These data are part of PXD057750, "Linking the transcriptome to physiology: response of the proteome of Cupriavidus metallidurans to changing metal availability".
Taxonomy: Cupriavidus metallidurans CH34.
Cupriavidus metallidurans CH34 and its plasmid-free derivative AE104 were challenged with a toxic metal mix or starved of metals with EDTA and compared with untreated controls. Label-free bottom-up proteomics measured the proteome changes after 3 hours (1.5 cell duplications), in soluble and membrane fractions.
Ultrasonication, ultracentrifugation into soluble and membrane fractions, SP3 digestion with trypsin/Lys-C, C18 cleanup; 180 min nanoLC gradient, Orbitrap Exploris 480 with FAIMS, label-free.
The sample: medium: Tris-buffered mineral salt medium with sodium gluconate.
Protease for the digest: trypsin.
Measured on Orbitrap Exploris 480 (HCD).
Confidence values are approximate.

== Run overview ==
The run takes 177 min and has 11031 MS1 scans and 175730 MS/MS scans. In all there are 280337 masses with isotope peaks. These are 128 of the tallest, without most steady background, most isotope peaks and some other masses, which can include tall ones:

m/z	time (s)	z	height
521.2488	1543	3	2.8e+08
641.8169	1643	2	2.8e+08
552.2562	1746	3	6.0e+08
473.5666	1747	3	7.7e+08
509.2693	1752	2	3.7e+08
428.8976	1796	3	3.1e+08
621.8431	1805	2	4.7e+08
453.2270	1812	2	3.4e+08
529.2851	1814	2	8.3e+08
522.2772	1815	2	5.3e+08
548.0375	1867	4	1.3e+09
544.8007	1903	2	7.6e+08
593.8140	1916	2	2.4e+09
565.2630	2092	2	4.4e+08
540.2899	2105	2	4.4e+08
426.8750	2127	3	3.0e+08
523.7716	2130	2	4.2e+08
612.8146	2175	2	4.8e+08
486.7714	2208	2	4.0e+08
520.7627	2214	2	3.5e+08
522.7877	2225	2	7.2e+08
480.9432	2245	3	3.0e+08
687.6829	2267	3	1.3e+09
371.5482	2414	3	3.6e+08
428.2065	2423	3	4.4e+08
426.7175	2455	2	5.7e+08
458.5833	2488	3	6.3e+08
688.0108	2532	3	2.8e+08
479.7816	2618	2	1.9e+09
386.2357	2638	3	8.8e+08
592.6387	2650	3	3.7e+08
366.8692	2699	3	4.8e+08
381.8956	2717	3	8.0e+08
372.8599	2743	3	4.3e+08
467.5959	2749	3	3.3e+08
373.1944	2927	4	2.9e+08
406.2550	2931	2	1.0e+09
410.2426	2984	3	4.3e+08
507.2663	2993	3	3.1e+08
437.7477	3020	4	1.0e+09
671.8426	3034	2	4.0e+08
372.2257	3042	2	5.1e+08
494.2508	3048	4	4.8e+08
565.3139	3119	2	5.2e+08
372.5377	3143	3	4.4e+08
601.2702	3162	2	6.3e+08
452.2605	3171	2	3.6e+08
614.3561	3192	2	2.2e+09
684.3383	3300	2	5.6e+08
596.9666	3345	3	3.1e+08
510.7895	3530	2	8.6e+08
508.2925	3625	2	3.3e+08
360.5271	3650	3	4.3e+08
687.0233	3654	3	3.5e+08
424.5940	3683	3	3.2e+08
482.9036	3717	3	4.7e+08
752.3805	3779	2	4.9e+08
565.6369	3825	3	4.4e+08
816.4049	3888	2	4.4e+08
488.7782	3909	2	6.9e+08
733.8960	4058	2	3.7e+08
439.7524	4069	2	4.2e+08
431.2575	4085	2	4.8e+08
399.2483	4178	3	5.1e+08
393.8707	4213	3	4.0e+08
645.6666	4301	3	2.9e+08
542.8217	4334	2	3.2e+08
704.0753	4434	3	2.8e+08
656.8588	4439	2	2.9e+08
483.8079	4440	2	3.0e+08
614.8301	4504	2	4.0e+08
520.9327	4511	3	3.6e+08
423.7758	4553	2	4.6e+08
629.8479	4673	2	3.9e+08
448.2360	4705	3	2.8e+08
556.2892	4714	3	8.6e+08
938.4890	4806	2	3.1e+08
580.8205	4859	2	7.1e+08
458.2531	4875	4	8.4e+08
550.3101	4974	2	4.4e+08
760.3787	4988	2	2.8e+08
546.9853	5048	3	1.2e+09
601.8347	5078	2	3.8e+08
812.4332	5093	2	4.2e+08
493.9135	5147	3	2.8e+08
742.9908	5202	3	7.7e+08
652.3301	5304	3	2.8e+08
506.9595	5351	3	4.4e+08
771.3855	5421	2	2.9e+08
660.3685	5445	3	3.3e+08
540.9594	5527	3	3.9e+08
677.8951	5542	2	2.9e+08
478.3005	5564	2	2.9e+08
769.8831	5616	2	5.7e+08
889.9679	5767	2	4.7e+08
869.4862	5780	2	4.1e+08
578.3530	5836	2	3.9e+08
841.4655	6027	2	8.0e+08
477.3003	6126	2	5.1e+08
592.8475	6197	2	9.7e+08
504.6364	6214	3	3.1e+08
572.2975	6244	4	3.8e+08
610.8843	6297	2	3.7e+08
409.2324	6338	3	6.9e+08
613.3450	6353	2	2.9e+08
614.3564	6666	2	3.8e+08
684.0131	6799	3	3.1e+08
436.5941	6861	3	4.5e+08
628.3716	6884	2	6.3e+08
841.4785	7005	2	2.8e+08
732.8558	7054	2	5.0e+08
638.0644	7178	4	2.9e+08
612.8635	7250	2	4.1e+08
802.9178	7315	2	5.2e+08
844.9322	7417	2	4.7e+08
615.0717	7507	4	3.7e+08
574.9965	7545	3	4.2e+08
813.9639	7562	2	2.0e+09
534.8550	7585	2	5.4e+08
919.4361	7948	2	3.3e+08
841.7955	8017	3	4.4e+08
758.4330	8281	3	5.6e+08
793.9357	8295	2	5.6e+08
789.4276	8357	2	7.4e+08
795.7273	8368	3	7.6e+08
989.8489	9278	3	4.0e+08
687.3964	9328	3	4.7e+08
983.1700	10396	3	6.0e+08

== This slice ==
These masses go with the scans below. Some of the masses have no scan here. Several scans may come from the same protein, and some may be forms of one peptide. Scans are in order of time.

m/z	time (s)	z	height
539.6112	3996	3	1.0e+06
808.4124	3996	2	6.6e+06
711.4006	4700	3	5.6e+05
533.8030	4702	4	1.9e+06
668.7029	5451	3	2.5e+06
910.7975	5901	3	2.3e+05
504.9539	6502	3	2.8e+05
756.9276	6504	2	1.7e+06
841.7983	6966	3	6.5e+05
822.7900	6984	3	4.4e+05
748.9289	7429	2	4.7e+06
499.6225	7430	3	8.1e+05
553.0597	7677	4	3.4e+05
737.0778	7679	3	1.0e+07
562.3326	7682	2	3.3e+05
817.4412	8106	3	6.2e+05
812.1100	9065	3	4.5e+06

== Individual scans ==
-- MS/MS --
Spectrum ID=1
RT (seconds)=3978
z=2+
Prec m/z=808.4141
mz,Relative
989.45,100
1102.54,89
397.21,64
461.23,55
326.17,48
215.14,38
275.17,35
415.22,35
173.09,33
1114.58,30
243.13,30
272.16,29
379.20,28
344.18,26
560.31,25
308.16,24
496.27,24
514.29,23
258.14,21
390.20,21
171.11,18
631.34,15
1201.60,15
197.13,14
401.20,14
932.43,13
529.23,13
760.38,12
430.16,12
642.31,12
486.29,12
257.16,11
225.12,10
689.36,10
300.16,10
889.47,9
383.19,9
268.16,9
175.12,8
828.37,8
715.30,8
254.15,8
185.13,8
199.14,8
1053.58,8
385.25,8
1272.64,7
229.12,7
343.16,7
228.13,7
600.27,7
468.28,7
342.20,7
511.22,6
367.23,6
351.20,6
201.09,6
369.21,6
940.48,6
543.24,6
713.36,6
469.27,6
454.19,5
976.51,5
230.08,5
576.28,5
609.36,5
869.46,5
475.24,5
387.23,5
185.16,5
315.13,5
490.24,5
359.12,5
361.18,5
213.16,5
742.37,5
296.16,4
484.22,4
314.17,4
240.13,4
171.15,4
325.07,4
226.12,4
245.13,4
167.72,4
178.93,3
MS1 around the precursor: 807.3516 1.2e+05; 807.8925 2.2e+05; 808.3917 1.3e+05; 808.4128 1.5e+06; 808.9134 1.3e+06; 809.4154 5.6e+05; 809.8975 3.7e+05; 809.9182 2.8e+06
Annotated peaks: {"y10": 989.45, "y11": 1102.54, "b4-H2O": 397.21, "y4": 461.23, "b3-H2O": 326.17, "a2": 215.14, "y2": 275.17, "b4": 415.22, "int TA": 173.09, "b2": 243.13, "int TAV": 272.16, "b3": 344.18, "y5": 560.31, "b5-H2O": 496.27, "b5": 514.29, "y2-NH3": 258.14, "y3": 390.20, "int AV": 171.11, "y6": 631.34, "y12": 1201.60, "y9": 932.43, "y7": 760.38, "a5": 486.29, "y2-H2O": 257.16, "b2-H2O": 225.12, "int EAV": 300.16, "int TAV-H2O": 254.15, "int LTAV": 385.25, "y13": 1272.64, "int IGGD": 343.16, "int IGG": 228.13, "int EA": 201.09, "int GGD": 230.08, "b6-H2O": 609.36, "a4": 387.23, "int GGDE": 359.12, "y7-H2O": 742.37}
Best hit: ELTAVIGGDEAVADQK 0.99

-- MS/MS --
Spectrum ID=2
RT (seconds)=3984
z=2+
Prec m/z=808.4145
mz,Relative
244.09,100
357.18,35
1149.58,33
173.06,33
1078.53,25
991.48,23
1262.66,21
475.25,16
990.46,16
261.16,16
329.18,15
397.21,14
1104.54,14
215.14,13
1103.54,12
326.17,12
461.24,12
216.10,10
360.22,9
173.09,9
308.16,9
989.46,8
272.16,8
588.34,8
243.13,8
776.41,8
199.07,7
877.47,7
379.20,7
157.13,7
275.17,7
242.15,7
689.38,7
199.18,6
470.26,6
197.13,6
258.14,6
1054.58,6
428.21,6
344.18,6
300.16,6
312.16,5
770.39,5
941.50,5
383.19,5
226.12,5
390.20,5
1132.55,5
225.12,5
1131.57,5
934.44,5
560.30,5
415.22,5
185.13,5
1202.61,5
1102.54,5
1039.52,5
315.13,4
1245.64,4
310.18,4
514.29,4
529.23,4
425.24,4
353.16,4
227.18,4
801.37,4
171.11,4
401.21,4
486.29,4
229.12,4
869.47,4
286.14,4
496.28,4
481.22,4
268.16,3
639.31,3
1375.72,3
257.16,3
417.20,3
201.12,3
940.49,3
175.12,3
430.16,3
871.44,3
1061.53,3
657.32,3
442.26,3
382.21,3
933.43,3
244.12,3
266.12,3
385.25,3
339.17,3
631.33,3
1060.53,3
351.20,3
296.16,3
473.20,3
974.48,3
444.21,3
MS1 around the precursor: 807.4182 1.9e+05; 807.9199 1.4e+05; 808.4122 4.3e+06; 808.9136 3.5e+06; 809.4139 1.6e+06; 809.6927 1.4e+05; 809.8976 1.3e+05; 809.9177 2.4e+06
Same precursor as scan 1 and at about the same time. Shared peaks include that scan's b5, y2, y3, y4, y5, y6, y10 and y11.
Annotated peaks: {"b4-H2O": 397.21, "a2": 215.14, "b3-H2O": 326.17, "y4": 461.24, "y10": 989.46, "b2": 243.13, "y2": 275.17, "y2-NH3": 258.14, "b3": 344.18, "y3": 390.20, "b2-H2O": 225.12, "y5": 560.30, "b4": 415.22, "y11": 1102.54, "b5": 514.29, "a5": 486.29, "b5-H2O": 496.28, "y2-H2O": 257.16, "y6": 631.33, "y4-NH3": 444.21}
Best hit: ELTAVIGGDEAVADQK 0.99

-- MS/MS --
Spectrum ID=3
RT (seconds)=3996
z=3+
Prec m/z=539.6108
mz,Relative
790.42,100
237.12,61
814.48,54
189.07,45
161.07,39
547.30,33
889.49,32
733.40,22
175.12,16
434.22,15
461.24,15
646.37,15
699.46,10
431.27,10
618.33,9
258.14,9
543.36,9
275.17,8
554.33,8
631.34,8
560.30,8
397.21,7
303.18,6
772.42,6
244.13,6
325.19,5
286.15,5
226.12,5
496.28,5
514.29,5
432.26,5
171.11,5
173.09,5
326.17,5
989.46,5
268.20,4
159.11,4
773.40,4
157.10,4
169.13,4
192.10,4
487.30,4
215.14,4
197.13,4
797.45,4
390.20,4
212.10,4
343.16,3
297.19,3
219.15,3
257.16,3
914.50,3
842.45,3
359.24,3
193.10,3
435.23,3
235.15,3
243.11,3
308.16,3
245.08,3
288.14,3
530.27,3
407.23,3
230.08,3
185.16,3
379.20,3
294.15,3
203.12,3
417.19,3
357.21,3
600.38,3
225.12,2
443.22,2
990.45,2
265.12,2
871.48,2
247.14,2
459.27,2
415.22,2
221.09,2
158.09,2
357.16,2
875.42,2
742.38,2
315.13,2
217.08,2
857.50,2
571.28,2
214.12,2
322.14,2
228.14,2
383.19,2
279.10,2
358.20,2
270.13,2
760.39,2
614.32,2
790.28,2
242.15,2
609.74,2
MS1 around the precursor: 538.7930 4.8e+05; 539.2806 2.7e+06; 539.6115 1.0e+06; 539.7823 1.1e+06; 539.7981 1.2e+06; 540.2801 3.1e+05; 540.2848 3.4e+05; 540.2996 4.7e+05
Annotated peaks: {"y4": 461.24, "y2-NH3": 258.14, "y2": 275.17, "y6": 631.34, "y5": 560.30, "b4-H2O": 397.21, "b5-H2O": 496.28, "b5": 514.29, "b3-H2O": 326.17, "y10": 989.46, "a2": 215.14, "y3": 390.20, "y2-H2O": 257.16, "b2-H2O": 225.12, "y4-H2O": 443.22, "b4": 415.22, "y8": 875.42, "y7-H2O": 742.38, "y7": 760.39, "y6-NH3": 614.32}
Best hit: ELTAVIGGDEAVADQK picked at isotope +1 0.90

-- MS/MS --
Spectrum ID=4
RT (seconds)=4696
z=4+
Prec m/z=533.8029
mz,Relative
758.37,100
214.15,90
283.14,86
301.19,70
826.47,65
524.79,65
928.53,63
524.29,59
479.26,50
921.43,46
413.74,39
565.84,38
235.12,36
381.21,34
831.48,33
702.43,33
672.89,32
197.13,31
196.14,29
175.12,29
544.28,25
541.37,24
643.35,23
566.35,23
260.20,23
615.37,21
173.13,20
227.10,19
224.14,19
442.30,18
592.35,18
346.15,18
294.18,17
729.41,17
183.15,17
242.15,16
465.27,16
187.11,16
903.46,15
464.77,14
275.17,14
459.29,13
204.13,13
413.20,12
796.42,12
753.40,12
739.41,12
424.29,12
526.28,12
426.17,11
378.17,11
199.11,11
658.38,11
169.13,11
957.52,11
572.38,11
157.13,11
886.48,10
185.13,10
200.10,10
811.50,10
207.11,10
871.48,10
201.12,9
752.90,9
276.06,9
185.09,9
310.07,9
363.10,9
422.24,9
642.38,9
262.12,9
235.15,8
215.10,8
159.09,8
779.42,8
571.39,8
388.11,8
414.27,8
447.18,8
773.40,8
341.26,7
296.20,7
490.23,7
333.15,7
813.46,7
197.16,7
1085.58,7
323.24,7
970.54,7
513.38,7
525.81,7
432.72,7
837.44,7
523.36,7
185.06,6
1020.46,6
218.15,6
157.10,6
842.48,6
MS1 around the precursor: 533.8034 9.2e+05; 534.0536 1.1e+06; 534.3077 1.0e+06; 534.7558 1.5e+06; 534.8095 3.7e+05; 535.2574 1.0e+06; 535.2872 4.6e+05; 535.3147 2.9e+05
Annotated peaks: {"y10^2": 565.84, "y12^2": 672.89, "b5": 541.37, "y2": 260.20, "y11^2": 615.37, "b4": 442.30, "b8": 903.46, "y4": 459.29, "y14^2": 796.42, "y13^2 isotope": 753.40, "b4-H2O": 424.29, "y5": 572.38, "y8": 811.50, "y13^2": 752.90, "b3": 341.26, "b3-H2O": 323.24, "a5": 513.38, "b15^2": 837.44, "b5-H2O": 523.36}
Best hit: KVLTVSC[Carbamidomethyl]DVYRPAAIAQLK 0.90
Another precursor seems to contribute: FYDVYSFK (2+, m/z 534.75): y2 294.18, y3 381.21, b3 426.17, y4 544.28, y6 758.37, y7 921.43

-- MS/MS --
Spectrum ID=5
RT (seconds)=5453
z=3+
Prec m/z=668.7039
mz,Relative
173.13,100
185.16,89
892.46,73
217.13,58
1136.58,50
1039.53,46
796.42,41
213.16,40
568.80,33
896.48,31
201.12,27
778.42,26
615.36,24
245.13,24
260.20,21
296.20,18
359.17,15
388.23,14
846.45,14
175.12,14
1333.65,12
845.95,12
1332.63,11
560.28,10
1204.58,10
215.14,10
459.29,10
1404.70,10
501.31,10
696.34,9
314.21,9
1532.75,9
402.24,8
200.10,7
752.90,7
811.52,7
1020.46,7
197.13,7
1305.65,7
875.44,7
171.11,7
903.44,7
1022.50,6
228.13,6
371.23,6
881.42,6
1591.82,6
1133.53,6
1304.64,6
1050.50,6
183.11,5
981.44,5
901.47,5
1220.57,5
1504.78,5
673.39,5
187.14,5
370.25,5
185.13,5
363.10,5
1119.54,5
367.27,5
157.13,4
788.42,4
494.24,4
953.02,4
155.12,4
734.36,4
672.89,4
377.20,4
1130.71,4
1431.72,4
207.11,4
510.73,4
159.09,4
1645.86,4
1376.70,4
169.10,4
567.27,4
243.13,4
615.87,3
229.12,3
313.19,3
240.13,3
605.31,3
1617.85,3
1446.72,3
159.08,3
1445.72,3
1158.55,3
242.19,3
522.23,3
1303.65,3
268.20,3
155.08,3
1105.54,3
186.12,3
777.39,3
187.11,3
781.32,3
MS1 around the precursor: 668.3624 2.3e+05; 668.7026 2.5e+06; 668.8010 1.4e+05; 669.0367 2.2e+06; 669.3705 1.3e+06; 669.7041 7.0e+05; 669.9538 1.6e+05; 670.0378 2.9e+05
Relative to scan 4, the neutral mass is about 128.09 Da lighter. Recurring here: scan 4's y2, y4, y12^2, y13^2 and y14^2. Shifted by that mass: scan 4's b3 to 213.16 (b2 here), b4 to 314.21 (b3 here).
Annotated peaks: {"a2": 185.16, "y14^2": 796.42, "b2": 213.16, "y16^2": 896.48, "y2": 260.20, "b3-H2O": 296.20, "y15^2 isotope": 846.45, "y15^2": 845.95, "y4": 459.29, "b3": 314.21, "y13^2": 752.90, "y3-NH3": 371.23, "y14": 1591.82, "y12^2 isotope": 673.39, "y3-H2O": 370.25, "int SC[Carbamidomethyl]D": 363.10, "y17^2": 953.02, "y12^2": 672.89, "int IAQ": 313.19, "int PAA": 240.13, "y2-H2O": 242.19}
Best hit: VLTVSC[Carbamidomethyl]DVYRPAAIAQLK 0.99

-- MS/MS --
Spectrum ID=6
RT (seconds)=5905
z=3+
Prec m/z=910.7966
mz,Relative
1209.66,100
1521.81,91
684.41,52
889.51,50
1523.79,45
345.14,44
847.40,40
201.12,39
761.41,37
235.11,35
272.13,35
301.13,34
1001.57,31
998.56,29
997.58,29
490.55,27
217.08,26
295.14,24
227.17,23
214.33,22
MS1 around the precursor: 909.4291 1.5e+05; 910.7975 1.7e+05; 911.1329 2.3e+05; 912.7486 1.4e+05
Annotated peaks: {"y10": 1209.66, "y13": 1521.81, "y6": 684.41, "int SEQ": 345.14, "b2": 201.12, "y13^2": 761.41, "int GVD": 272.13, "y8": 997.58, "int SE": 217.08, "int FF": 295.14}
Best hit: TVSEQVGVDFFPSQPDQK[Carbamidomethyl]PVEIAR 0.40; alternatively none of these 0.60

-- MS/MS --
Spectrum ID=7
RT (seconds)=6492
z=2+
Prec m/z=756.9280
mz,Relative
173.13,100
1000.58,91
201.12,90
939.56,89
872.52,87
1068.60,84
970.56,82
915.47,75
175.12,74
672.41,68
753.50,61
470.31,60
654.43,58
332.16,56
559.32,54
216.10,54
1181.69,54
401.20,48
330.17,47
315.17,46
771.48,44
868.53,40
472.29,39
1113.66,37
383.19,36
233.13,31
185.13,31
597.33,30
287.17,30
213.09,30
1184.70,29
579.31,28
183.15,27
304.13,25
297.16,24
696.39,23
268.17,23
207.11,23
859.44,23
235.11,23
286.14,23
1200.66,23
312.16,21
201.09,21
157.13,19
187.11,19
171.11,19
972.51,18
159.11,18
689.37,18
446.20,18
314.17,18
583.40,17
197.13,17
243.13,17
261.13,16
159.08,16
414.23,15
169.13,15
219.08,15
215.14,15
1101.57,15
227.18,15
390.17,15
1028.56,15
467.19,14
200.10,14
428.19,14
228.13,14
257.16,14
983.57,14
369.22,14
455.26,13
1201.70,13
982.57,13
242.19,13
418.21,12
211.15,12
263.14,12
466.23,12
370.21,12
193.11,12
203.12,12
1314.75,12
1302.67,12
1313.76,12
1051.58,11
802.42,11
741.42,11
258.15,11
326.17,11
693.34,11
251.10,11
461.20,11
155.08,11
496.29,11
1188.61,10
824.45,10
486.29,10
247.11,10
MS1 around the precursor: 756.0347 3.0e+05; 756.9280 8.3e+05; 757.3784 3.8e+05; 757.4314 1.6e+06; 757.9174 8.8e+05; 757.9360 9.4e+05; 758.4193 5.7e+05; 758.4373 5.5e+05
Annotated peaks: {"y9": 939.56, "y10": 1068.60, "y1": 175.12, "y7": 753.50, "y4": 470.31, "y6": 654.43, "b3": 332.16, "y11": 1181.69, "y8": 868.53, "b2": 185.13, "b3-CH4SO": 268.17, "int ADV": 286.14, "a2": 157.13, "int LEA": 314.17, "y5": 583.40, "y2-NH3": 257.16, "y10-NH3": 1051.58, "int AM[Oxidation]LE": 461.20}
Best hit: LAM[Oxidation]LEADVALPVVR 0.99
Another precursor seems to contribute: SAGVMVPDVATLVQK (2+, m/z 757.92): b2 159.08, b3 216.10, b4 315.17, b5 446.20, y9 970.56

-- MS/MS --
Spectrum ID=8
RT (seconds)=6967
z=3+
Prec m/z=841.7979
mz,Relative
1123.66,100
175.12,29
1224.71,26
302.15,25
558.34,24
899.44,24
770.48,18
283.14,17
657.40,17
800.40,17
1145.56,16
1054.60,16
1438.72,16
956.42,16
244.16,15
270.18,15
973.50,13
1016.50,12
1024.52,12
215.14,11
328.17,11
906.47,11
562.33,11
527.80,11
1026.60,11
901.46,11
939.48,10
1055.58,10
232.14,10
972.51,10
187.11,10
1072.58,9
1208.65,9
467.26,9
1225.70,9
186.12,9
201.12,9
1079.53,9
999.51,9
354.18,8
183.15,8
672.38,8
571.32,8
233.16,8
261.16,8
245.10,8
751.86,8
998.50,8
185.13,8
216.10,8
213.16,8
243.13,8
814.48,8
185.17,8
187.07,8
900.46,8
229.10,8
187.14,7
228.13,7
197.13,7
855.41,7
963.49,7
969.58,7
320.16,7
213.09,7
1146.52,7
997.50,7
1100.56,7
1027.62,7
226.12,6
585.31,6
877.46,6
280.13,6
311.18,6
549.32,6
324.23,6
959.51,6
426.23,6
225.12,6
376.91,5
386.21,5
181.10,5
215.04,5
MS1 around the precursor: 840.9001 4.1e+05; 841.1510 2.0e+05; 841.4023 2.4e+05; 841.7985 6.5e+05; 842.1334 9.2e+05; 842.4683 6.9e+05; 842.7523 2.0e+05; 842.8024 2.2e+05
Annotated peaks: {"y11": 1123.66, "y1": 175.12, "y12": 1224.71, "y5": 558.34, "b8": 899.44, "y7": 770.48, "int PGQ": 283.14, "y6": 657.40, "int LVG": 270.18, "y11^2": 562.33, "y10": 1026.60, "int PGQAL": 467.26, "b9 isotope": 999.51, "int PGQA": 354.18, "b9": 998.50, "b1": 187.07, "y9": 969.58, "b17^2": 877.46, "b3": 386.21}
Best hit: [Carbamidomethyl]-EKALGEDVVTSLTPGQALVGVVQR 0.45; alternatively EK[Carbamidomethyl]ALGEDVVTSLTPGQALVGVVQR 0.35; alternatively none of these 0.20
Localization is not certain.

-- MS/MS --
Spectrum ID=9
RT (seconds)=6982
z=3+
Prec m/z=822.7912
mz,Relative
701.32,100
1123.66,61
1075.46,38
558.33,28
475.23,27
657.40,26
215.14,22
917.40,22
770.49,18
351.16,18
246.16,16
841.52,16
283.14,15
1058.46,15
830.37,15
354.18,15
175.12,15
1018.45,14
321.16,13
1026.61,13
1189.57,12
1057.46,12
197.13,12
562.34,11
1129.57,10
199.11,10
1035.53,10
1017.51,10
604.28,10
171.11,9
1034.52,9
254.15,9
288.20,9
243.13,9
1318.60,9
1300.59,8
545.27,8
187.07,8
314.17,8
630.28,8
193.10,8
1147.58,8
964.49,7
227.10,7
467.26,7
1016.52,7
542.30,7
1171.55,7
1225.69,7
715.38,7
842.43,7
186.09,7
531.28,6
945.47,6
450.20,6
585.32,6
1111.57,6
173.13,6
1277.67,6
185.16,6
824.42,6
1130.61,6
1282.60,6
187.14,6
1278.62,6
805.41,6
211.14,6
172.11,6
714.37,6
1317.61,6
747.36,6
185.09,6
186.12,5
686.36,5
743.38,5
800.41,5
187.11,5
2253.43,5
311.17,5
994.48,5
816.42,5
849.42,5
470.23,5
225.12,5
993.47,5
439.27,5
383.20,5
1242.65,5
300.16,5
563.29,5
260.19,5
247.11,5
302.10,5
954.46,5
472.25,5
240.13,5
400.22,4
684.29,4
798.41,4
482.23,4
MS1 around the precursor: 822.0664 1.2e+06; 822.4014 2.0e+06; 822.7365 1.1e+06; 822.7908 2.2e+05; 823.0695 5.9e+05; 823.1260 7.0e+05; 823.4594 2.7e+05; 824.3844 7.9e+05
Annotated peaks: {"y11": 1123.66, "y5": 558.33, "y6": 657.40, "y7": 770.49, "y8": 841.52, "int PGQ": 283.14, "int PGQA": 354.18, "y1": 175.12, "y10": 1026.61, "y11^2": 562.34, "b11": 1129.57, "int DVV": 314.17, "int PGQAL": 467.26, "b8": 842.43, "b11-H2O": 1111.57, "b8-H2O": 824.42, "b3-H2O": 311.17, "b12": 1242.65, "int GED": 302.10, "b2-H2O": 240.13}
Best hit: EKALGEDVVTSLTPGQALVGVVQR 0.90

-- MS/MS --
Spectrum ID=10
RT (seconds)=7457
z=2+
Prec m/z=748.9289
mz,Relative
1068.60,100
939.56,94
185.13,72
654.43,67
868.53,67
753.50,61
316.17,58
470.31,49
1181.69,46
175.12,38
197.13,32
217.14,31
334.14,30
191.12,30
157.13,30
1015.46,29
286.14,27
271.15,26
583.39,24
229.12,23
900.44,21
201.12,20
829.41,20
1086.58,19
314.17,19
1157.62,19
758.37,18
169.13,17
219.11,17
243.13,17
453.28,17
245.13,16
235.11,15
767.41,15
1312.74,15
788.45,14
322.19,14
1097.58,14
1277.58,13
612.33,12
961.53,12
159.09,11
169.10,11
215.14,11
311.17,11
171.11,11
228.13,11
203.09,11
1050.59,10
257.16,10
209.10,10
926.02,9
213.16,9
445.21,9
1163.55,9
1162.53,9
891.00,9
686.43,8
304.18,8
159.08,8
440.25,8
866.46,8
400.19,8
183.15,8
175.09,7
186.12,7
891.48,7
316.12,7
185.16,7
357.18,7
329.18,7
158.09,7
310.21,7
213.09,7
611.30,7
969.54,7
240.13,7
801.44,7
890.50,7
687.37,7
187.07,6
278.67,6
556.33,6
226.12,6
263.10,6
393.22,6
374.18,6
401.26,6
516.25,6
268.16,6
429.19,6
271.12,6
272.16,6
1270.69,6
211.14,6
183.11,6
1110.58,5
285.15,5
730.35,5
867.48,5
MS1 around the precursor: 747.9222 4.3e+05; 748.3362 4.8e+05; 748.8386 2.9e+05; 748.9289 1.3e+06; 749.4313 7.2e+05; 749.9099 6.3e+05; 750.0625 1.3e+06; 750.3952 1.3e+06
Against scan 7, the neutral mass is about 16.00 Da lighter. Recurring here: that scan's y4, y5, y6, y7, y8, y9, y10 and y11. Shifted by that mass: that scan's b3 to 316.17.
Annotated peaks: {"y10": 1068.60, "y9": 939.56, "b2": 185.13, "y6": 654.43, "y8": 868.53, "y7": 753.50, "b3": 316.17, "y4": 470.31, "y11": 1181.69, "y1": 175.12, "int PV": 197.13, "int ML-CO": 217.14, "a2": 157.13, "int ADV": 286.14, "y5": 583.39, "int LEA": 314.17, "int PV-CO": 169.13, "int LE": 243.13, "y4-NH3": 453.28, "int ML": 245.13, "y12": 1312.74, "int LE-CO": 215.14, "int VA": 171.11, "int AM": 203.09, "y10-H2O": 1050.59, "y2-NH3": 257.16, "int AMLE": 445.21, "int AD-CO": 159.08, "int LP-CO": 183.15, "int AM-CO": 175.09, "int ADVA": 357.18, "y1-NH3": 158.09, "int LPV": 310.21, "int AD": 187.07, "int MLE": 374.18, "int LP": 211.14}
Best hit: LAMLEADVALPVVR 0.99

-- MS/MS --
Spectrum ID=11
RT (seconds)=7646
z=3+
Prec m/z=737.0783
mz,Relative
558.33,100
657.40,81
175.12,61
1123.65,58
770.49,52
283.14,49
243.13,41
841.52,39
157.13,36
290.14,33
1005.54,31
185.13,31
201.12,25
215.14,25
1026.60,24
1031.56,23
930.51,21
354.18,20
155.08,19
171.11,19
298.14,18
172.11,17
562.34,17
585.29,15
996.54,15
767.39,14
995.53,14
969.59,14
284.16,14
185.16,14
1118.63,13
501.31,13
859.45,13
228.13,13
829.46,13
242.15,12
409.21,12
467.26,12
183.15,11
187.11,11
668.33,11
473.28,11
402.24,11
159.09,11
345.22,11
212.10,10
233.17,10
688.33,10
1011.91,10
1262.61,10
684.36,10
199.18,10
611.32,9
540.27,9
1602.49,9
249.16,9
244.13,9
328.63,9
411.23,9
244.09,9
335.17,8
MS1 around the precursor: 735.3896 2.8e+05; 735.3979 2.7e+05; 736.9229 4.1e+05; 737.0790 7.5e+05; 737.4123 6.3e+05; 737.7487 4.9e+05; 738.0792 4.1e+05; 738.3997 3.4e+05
Relative to scan 9, the neutral mass is about 257.14 Da lighter. The peaks in common include that scan's y1, y5, y6, y7, y8, y10, y11 and y11^2. Shifted by that mass: scan 9's b8 to 585.29 (b6 here).
Annotated peaks: {"y5": 558.33, "y6": 657.40, "y1": 175.12, "y11": 1123.65, "y7": 770.49, "int PGQ": 283.14, "y8": 841.52, "a2": 157.13, "b2": 185.13, "int VT": 201.12, "int LT": 215.14, "y10": 1026.60, "int PGQA": 354.18, "int PG": 155.08, "int LG": 171.11, "y11^2": 562.34, "b6": 585.29, "b8-H2O": 767.39, "y9": 969.59, "y4": 501.31, "int VQ": 228.13, "b3": 242.15, "int PGQAL": 467.26, "y3": 402.24, "b7": 684.36}
Best hit: ALGEDVVTSLTPGQALVGVVQR 0.99

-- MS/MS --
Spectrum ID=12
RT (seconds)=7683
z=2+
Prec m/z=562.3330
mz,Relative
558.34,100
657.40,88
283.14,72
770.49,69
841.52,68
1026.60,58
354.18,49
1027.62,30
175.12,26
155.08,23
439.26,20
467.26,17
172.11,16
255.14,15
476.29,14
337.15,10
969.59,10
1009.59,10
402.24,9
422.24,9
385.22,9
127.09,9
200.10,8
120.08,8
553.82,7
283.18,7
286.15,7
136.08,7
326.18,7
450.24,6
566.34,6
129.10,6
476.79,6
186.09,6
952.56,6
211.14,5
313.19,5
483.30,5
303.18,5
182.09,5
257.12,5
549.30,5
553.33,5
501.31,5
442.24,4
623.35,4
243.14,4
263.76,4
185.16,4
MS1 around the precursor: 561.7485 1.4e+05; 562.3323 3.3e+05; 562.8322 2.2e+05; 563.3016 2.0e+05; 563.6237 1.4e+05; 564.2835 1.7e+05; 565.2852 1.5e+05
Against scan 11, this peptide measures about 1085.56 Da lighter. Recurring here: that scan's y3, y4, y5, y6, y7, y8, y9 and y10.
Annotated peaks: {"y5": 558.34, "y6": 657.40, "b3": 283.14, "y7": 770.49, "y8": 841.52, "y10": 1026.60, "b4": 354.18, "y1": 175.12, "b2": 155.08, "a5": 439.26, "b5": 467.26, "int QA-CO": 172.11, "a3": 255.14, "b4-NH3": 337.15, "y9": 969.59, "y10-NH3": 1009.59, "y3": 402.24, "y3-NH3": 385.22, "a2": 127.09, "int QA": 200.10, "prec-NH3^2": 553.82, "y2-NH3": 286.15, "a4": 326.18, "b5-NH3": 450.24, "b6": 566.34, "y9-NH3^2": 476.79, "int GQ": 186.09, "y9-NH3": 952.56, "int QAL": 313.19, "y4-H2O": 483.30, "y2": 303.18, "int GQA": 257.12, "b6-NH3": 549.30, "prec-H2O^2": 553.33, "y4": 501.31, "b7": 623.35}
Best hit: PGQALVGVVQR 0.99

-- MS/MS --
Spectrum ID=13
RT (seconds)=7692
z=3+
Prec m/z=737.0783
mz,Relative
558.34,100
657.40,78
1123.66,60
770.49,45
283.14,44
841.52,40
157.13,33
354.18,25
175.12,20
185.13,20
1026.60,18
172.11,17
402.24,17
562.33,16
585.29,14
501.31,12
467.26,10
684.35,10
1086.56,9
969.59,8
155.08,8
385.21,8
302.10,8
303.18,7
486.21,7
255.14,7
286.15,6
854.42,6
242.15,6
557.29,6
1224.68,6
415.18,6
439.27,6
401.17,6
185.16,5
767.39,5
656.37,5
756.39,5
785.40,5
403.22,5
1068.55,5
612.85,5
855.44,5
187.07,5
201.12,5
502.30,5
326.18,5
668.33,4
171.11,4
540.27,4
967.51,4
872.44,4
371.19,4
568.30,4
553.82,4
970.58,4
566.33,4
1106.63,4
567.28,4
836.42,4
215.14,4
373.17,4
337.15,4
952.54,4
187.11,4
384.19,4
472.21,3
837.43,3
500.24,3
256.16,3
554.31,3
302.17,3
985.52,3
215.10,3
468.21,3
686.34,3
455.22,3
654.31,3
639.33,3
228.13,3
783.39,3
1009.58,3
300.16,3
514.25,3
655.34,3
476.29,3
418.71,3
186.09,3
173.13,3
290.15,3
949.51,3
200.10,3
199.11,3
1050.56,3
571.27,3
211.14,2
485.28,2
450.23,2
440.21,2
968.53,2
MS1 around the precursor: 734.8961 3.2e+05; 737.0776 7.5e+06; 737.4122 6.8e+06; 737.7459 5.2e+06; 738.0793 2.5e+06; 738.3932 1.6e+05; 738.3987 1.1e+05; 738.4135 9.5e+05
The same precursor as scan 11. Shared peaks include that scan's y5, y6, y7, y8, y9, y10, y11 and y11^2.
Annotated peaks: {"y5": 558.34, "y6": 657.40, "y11": 1123.66, "y7": 770.49, "int PGQ": 283.14, "y8": 841.52, "a2": 157.13, "int PGQA": 354.18, "y1": 175.12, "b2": 185.13, "y10": 1026.60, "int QA-CO": 172.11, "y3": 402.24, "y11^2": 562.33, "b6": 585.29, "y4": 501.31, "int PGQAL": 467.26, "b7": 684.35, "b11": 1086.56, "y9": 969.59, "int PG": 155.08, "int GED": 302.10, "y2": 303.18, "y2-NH3": 286.15, "b9-H2O": 854.42, "b3": 242.15, "a6": 557.29, "int LGED": 415.18, "int GEDV": 401.17, "b8-H2O": 767.39, "b8": 785.40, "b11-H2O": 1068.55, "y12^2": 612.85, "int GE": 187.07, "int VT": 201.12, "int LG": 171.11, "b10-H2O": 967.51, "b9": 872.44, "b4": 371.19, "y11-NH3^2": 553.82, "int PGQALV": 566.33, "y11-NH3": 1106.63, "b6-H2O": 567.28, "int LT": 215.14, "int DV-CO": 187.11, "int TPGQ": 384.19, "int VGV": 256.16, "int TSL": 302.17, "b10": 985.52, "int DV": 215.10, "b5-H2O": 468.21, "int VQ": 228.13, "y10-NH3": 1009.58, "int LGE": 300.16, "int GQ": 186.09, "int VT-CO": 173.13, "int QA": 200.10, "int TP": 199.11}
Best hit: ALGEDVVTSLTPGQALVGVVQR 0.99

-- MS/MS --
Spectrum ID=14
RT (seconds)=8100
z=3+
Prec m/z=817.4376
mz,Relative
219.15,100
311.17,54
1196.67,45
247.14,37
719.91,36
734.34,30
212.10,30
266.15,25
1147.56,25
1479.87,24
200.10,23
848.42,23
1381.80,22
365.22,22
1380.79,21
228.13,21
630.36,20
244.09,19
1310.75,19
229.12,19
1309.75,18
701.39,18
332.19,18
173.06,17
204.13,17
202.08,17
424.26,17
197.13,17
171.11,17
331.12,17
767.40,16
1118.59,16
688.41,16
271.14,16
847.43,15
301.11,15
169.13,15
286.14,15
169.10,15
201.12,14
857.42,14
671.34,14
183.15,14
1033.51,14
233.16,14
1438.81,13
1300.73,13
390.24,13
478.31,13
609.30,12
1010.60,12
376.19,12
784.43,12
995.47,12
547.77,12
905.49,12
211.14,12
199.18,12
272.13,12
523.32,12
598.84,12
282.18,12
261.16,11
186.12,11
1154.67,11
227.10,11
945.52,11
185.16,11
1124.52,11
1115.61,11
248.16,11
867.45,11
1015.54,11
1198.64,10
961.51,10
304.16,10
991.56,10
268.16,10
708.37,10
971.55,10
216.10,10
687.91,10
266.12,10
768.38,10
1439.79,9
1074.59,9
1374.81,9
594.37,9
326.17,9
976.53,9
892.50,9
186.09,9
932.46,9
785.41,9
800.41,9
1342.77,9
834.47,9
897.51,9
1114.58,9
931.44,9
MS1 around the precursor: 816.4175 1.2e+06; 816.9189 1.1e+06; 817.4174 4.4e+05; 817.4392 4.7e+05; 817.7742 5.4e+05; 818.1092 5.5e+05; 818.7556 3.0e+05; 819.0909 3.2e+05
Annotated peaks: {"y15^2": 719.91, "y9": 848.42, "y7": 630.36, "y8": 701.39, "y4": 332.19, "y2": 204.13, "b2": 202.08, "b3": 331.12, "y15-CH4SO^2 isotope": 688.41, "b6": 671.34, "y15": 1438.81, "y11-CH4SO": 1010.60, "y9-CH4SO": 784.43, "b9-NH3": 995.47, "y2-H2O": 186.12, "y10": 961.51, "y15-CH4SO^2": 687.91, "y11": 1074.59, "y15-CH4SO": 1374.81}
Best hit: SNELNLNVQPPAVILM[Oxidation]AGLQGAGK 0.90

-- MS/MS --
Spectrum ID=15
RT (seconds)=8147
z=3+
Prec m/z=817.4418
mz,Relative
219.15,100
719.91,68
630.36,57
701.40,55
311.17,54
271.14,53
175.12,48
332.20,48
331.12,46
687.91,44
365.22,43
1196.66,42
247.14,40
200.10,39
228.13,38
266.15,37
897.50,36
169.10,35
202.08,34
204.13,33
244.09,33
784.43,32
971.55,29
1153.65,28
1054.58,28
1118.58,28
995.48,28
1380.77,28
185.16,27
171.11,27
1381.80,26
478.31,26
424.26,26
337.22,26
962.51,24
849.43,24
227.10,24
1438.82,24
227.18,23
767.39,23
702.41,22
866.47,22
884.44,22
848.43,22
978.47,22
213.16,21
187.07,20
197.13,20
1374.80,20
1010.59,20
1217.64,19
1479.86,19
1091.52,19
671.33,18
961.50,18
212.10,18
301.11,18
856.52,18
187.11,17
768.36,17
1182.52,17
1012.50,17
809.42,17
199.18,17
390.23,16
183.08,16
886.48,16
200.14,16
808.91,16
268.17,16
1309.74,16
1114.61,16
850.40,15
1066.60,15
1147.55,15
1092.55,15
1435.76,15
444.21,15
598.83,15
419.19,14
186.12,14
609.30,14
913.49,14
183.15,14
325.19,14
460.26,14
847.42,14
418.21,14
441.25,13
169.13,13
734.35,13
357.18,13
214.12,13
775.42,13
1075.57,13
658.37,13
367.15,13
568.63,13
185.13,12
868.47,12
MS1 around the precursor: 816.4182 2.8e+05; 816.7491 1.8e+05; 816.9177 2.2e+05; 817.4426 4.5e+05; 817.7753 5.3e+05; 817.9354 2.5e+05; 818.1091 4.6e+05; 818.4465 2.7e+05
The same precursor as scan 14. Recurring here: that scan's y2, y4, y7, y8, y9, y10, y15 and y15^2.
Annotated peaks: {"y15^2": 719.91, "y7": 630.36, "y8": 701.40, "y4": 332.20, "b3": 331.12, "y15-CH4SO^2": 687.91, "int PPAV": 365.22, "int PPA": 266.15, "b2": 202.08, "y2": 204.13, "y9-CH4SO": 784.43, "b9-NH3": 995.48, "y9 isotope": 849.43, "y15": 1438.82, "b8": 884.44, "y9": 848.43, "b6": 671.33, "y10": 961.50, "y2-NH3": 187.11, "b7-NH3": 768.36, "b9": 1012.50, "int PAV": 268.17, "b10-NH3": 1092.55, "b4": 444.21, "y2-H2O": 186.12, "int VQP": 325.19, "y5": 460.26, "int NLNV": 441.25, "int NEL": 357.18, "y16-NH3^2": 775.42}
Best hit: SNELNLNVQPPAVILM[Oxidation]AGLQGAGK 0.99

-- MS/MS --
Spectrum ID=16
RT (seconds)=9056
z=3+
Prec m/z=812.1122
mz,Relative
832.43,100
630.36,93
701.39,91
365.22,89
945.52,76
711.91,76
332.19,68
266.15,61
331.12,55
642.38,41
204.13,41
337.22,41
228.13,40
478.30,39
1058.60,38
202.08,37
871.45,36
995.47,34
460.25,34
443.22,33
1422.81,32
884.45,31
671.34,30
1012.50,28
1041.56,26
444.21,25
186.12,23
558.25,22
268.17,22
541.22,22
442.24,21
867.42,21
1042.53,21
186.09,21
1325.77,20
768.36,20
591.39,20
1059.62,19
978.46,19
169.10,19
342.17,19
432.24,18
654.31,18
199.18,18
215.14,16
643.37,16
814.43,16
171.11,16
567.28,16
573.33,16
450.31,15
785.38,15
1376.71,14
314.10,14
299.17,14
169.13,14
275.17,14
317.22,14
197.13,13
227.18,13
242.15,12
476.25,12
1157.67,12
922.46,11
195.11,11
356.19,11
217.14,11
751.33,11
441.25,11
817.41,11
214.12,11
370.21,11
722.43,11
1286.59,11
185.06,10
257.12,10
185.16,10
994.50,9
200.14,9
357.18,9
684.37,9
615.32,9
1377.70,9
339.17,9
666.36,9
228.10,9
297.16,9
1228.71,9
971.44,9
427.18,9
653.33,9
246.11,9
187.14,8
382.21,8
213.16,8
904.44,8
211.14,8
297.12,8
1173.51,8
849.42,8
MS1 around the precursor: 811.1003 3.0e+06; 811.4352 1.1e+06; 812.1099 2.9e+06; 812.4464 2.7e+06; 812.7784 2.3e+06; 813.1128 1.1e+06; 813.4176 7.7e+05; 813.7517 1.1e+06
Relative to scan 14, this peptide measures about 15.98 Da lighter. Shared peaks include scan 14's b2, b3, b6, y2, y4, y7 and y8. Moved by the same mass, divided by the ion's charge: that scan's y9 to 832.43, y10 to 945.52, y11 to 1058.60, y15 to 1422.81, y15^2 to 711.91.
Annotated peaks: {"y9": 832.43, "y7": 630.36, "y8": 701.39, "int PPAV": 365.22, "y10": 945.52, "y15^2": 711.91, "y4": 332.19, "int PPA": 266.15, "b3": 331.12, "y2": 204.13, "int LN": 228.13, "int PPAVI": 478.30, "y11": 1058.60, "b2": 202.08, "b9-NH3": 995.47, "y5": 460.25, "y5-NH3": 443.22, "y15": 1422.81, "b8": 884.45, "b6": 671.34, "b9": 1012.50, "y11-NH3": 1041.56, "b4": 444.21, "y2-H2O": 186.12, "b5": 558.25, "int PAV": 268.17, "b5-NH3": 541.22, "b8-NH3": 867.42, "int QG": 186.09, "y14": 1325.77, "b7-NH3": 768.36, "int PA": 169.10, "int NLN": 342.17, "b6-NH3": 654.31, "int IL-CO": 199.18, "int AV": 171.11, "y6": 573.33, "b7": 785.38, "b13": 1376.71, "b3-NH3": 314.10, "int GLQ": 299.17, "y3": 275.17, "int IL": 227.18, "int LQ": 242.15, "y12": 1157.67, "int PP": 195.11, "int GLQG": 356.19, "int NLNV": 441.25, "int NV": 214.12, "int AGLQ": 370.21, "b2-NH3": 185.06, "int QGA": 257.12, "int VI-CO": 185.16, "b9-H2O": 994.50, "int LN-CO": 200.14, "int NEL": 357.18, "y8-NH3": 684.37, "int NEL-H2O": 339.17, "y13": 1228.71, "b4-NH3": 427.18, "b6-H2O": 653.33, "int VI": 213.16}
Best hit: SNELNLNVQPPAVILMAGLQGAGK 0.99

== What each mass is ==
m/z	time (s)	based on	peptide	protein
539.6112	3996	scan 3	ELTAVIGGDEAVADQK picked at isotope +1	ffh
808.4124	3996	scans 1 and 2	ELTAVIGGDEAVADQK	ffh
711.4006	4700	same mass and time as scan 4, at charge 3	KVLTVSC[Carbamidomethyl]DVYRPAAIAQLK	ffh
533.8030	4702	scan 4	KVLTVSC[Carbamidomethyl]DVYRPAAIAQLK	ffh
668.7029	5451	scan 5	VLTVSC[Carbamidomethyl]DVYRPAAIAQLK	ffh
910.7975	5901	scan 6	TVSEQVGVDFFPSQPDQK[Carbamidomethyl]PVEIAR (only a guess)	ffh, if the peptide is right
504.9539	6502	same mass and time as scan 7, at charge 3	LAM[Oxidation]LEADVALPVVR	ffh
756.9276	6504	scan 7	LAM[Oxidation]LEADVALPVVR	ffh
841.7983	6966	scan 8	[Carbamidomethyl]-EKALGEDVVTSLTPGQALVGVVQR (only a guess)	ffh, if the peptide is right
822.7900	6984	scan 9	EKALGEDVVTSLTPGQALVGVVQR	ffh
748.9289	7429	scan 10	LAMLEADVALPVVR	ffh
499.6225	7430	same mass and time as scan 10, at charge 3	LAMLEADVALPVVR	ffh
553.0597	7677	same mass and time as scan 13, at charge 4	ALGEDVVTSLTPGQALVGVVQR	ffh
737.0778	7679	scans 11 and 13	ALGEDVVTSLTPGQALVGVVQR	ffh
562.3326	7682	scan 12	PGQALVGVVQR	ffh
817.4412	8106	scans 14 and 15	SNELNLNVQPPAVILM[Oxidation]AGLQGAGK	ffh
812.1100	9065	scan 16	SNELNLNVQPPAVILMAGLQGAGK	ffh

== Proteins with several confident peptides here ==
- Scans 1, 2, 3, 4, 5, 7, 9, 10, 11, 12, 13, 14, 15 and 16: 8 peptides of Signal recognition particle protein (ffh, Q1LIR0). These scans cover residues 36-49, 57-120 and 138-156 of its 463 residues. Scans 6 and 8 may belong here too.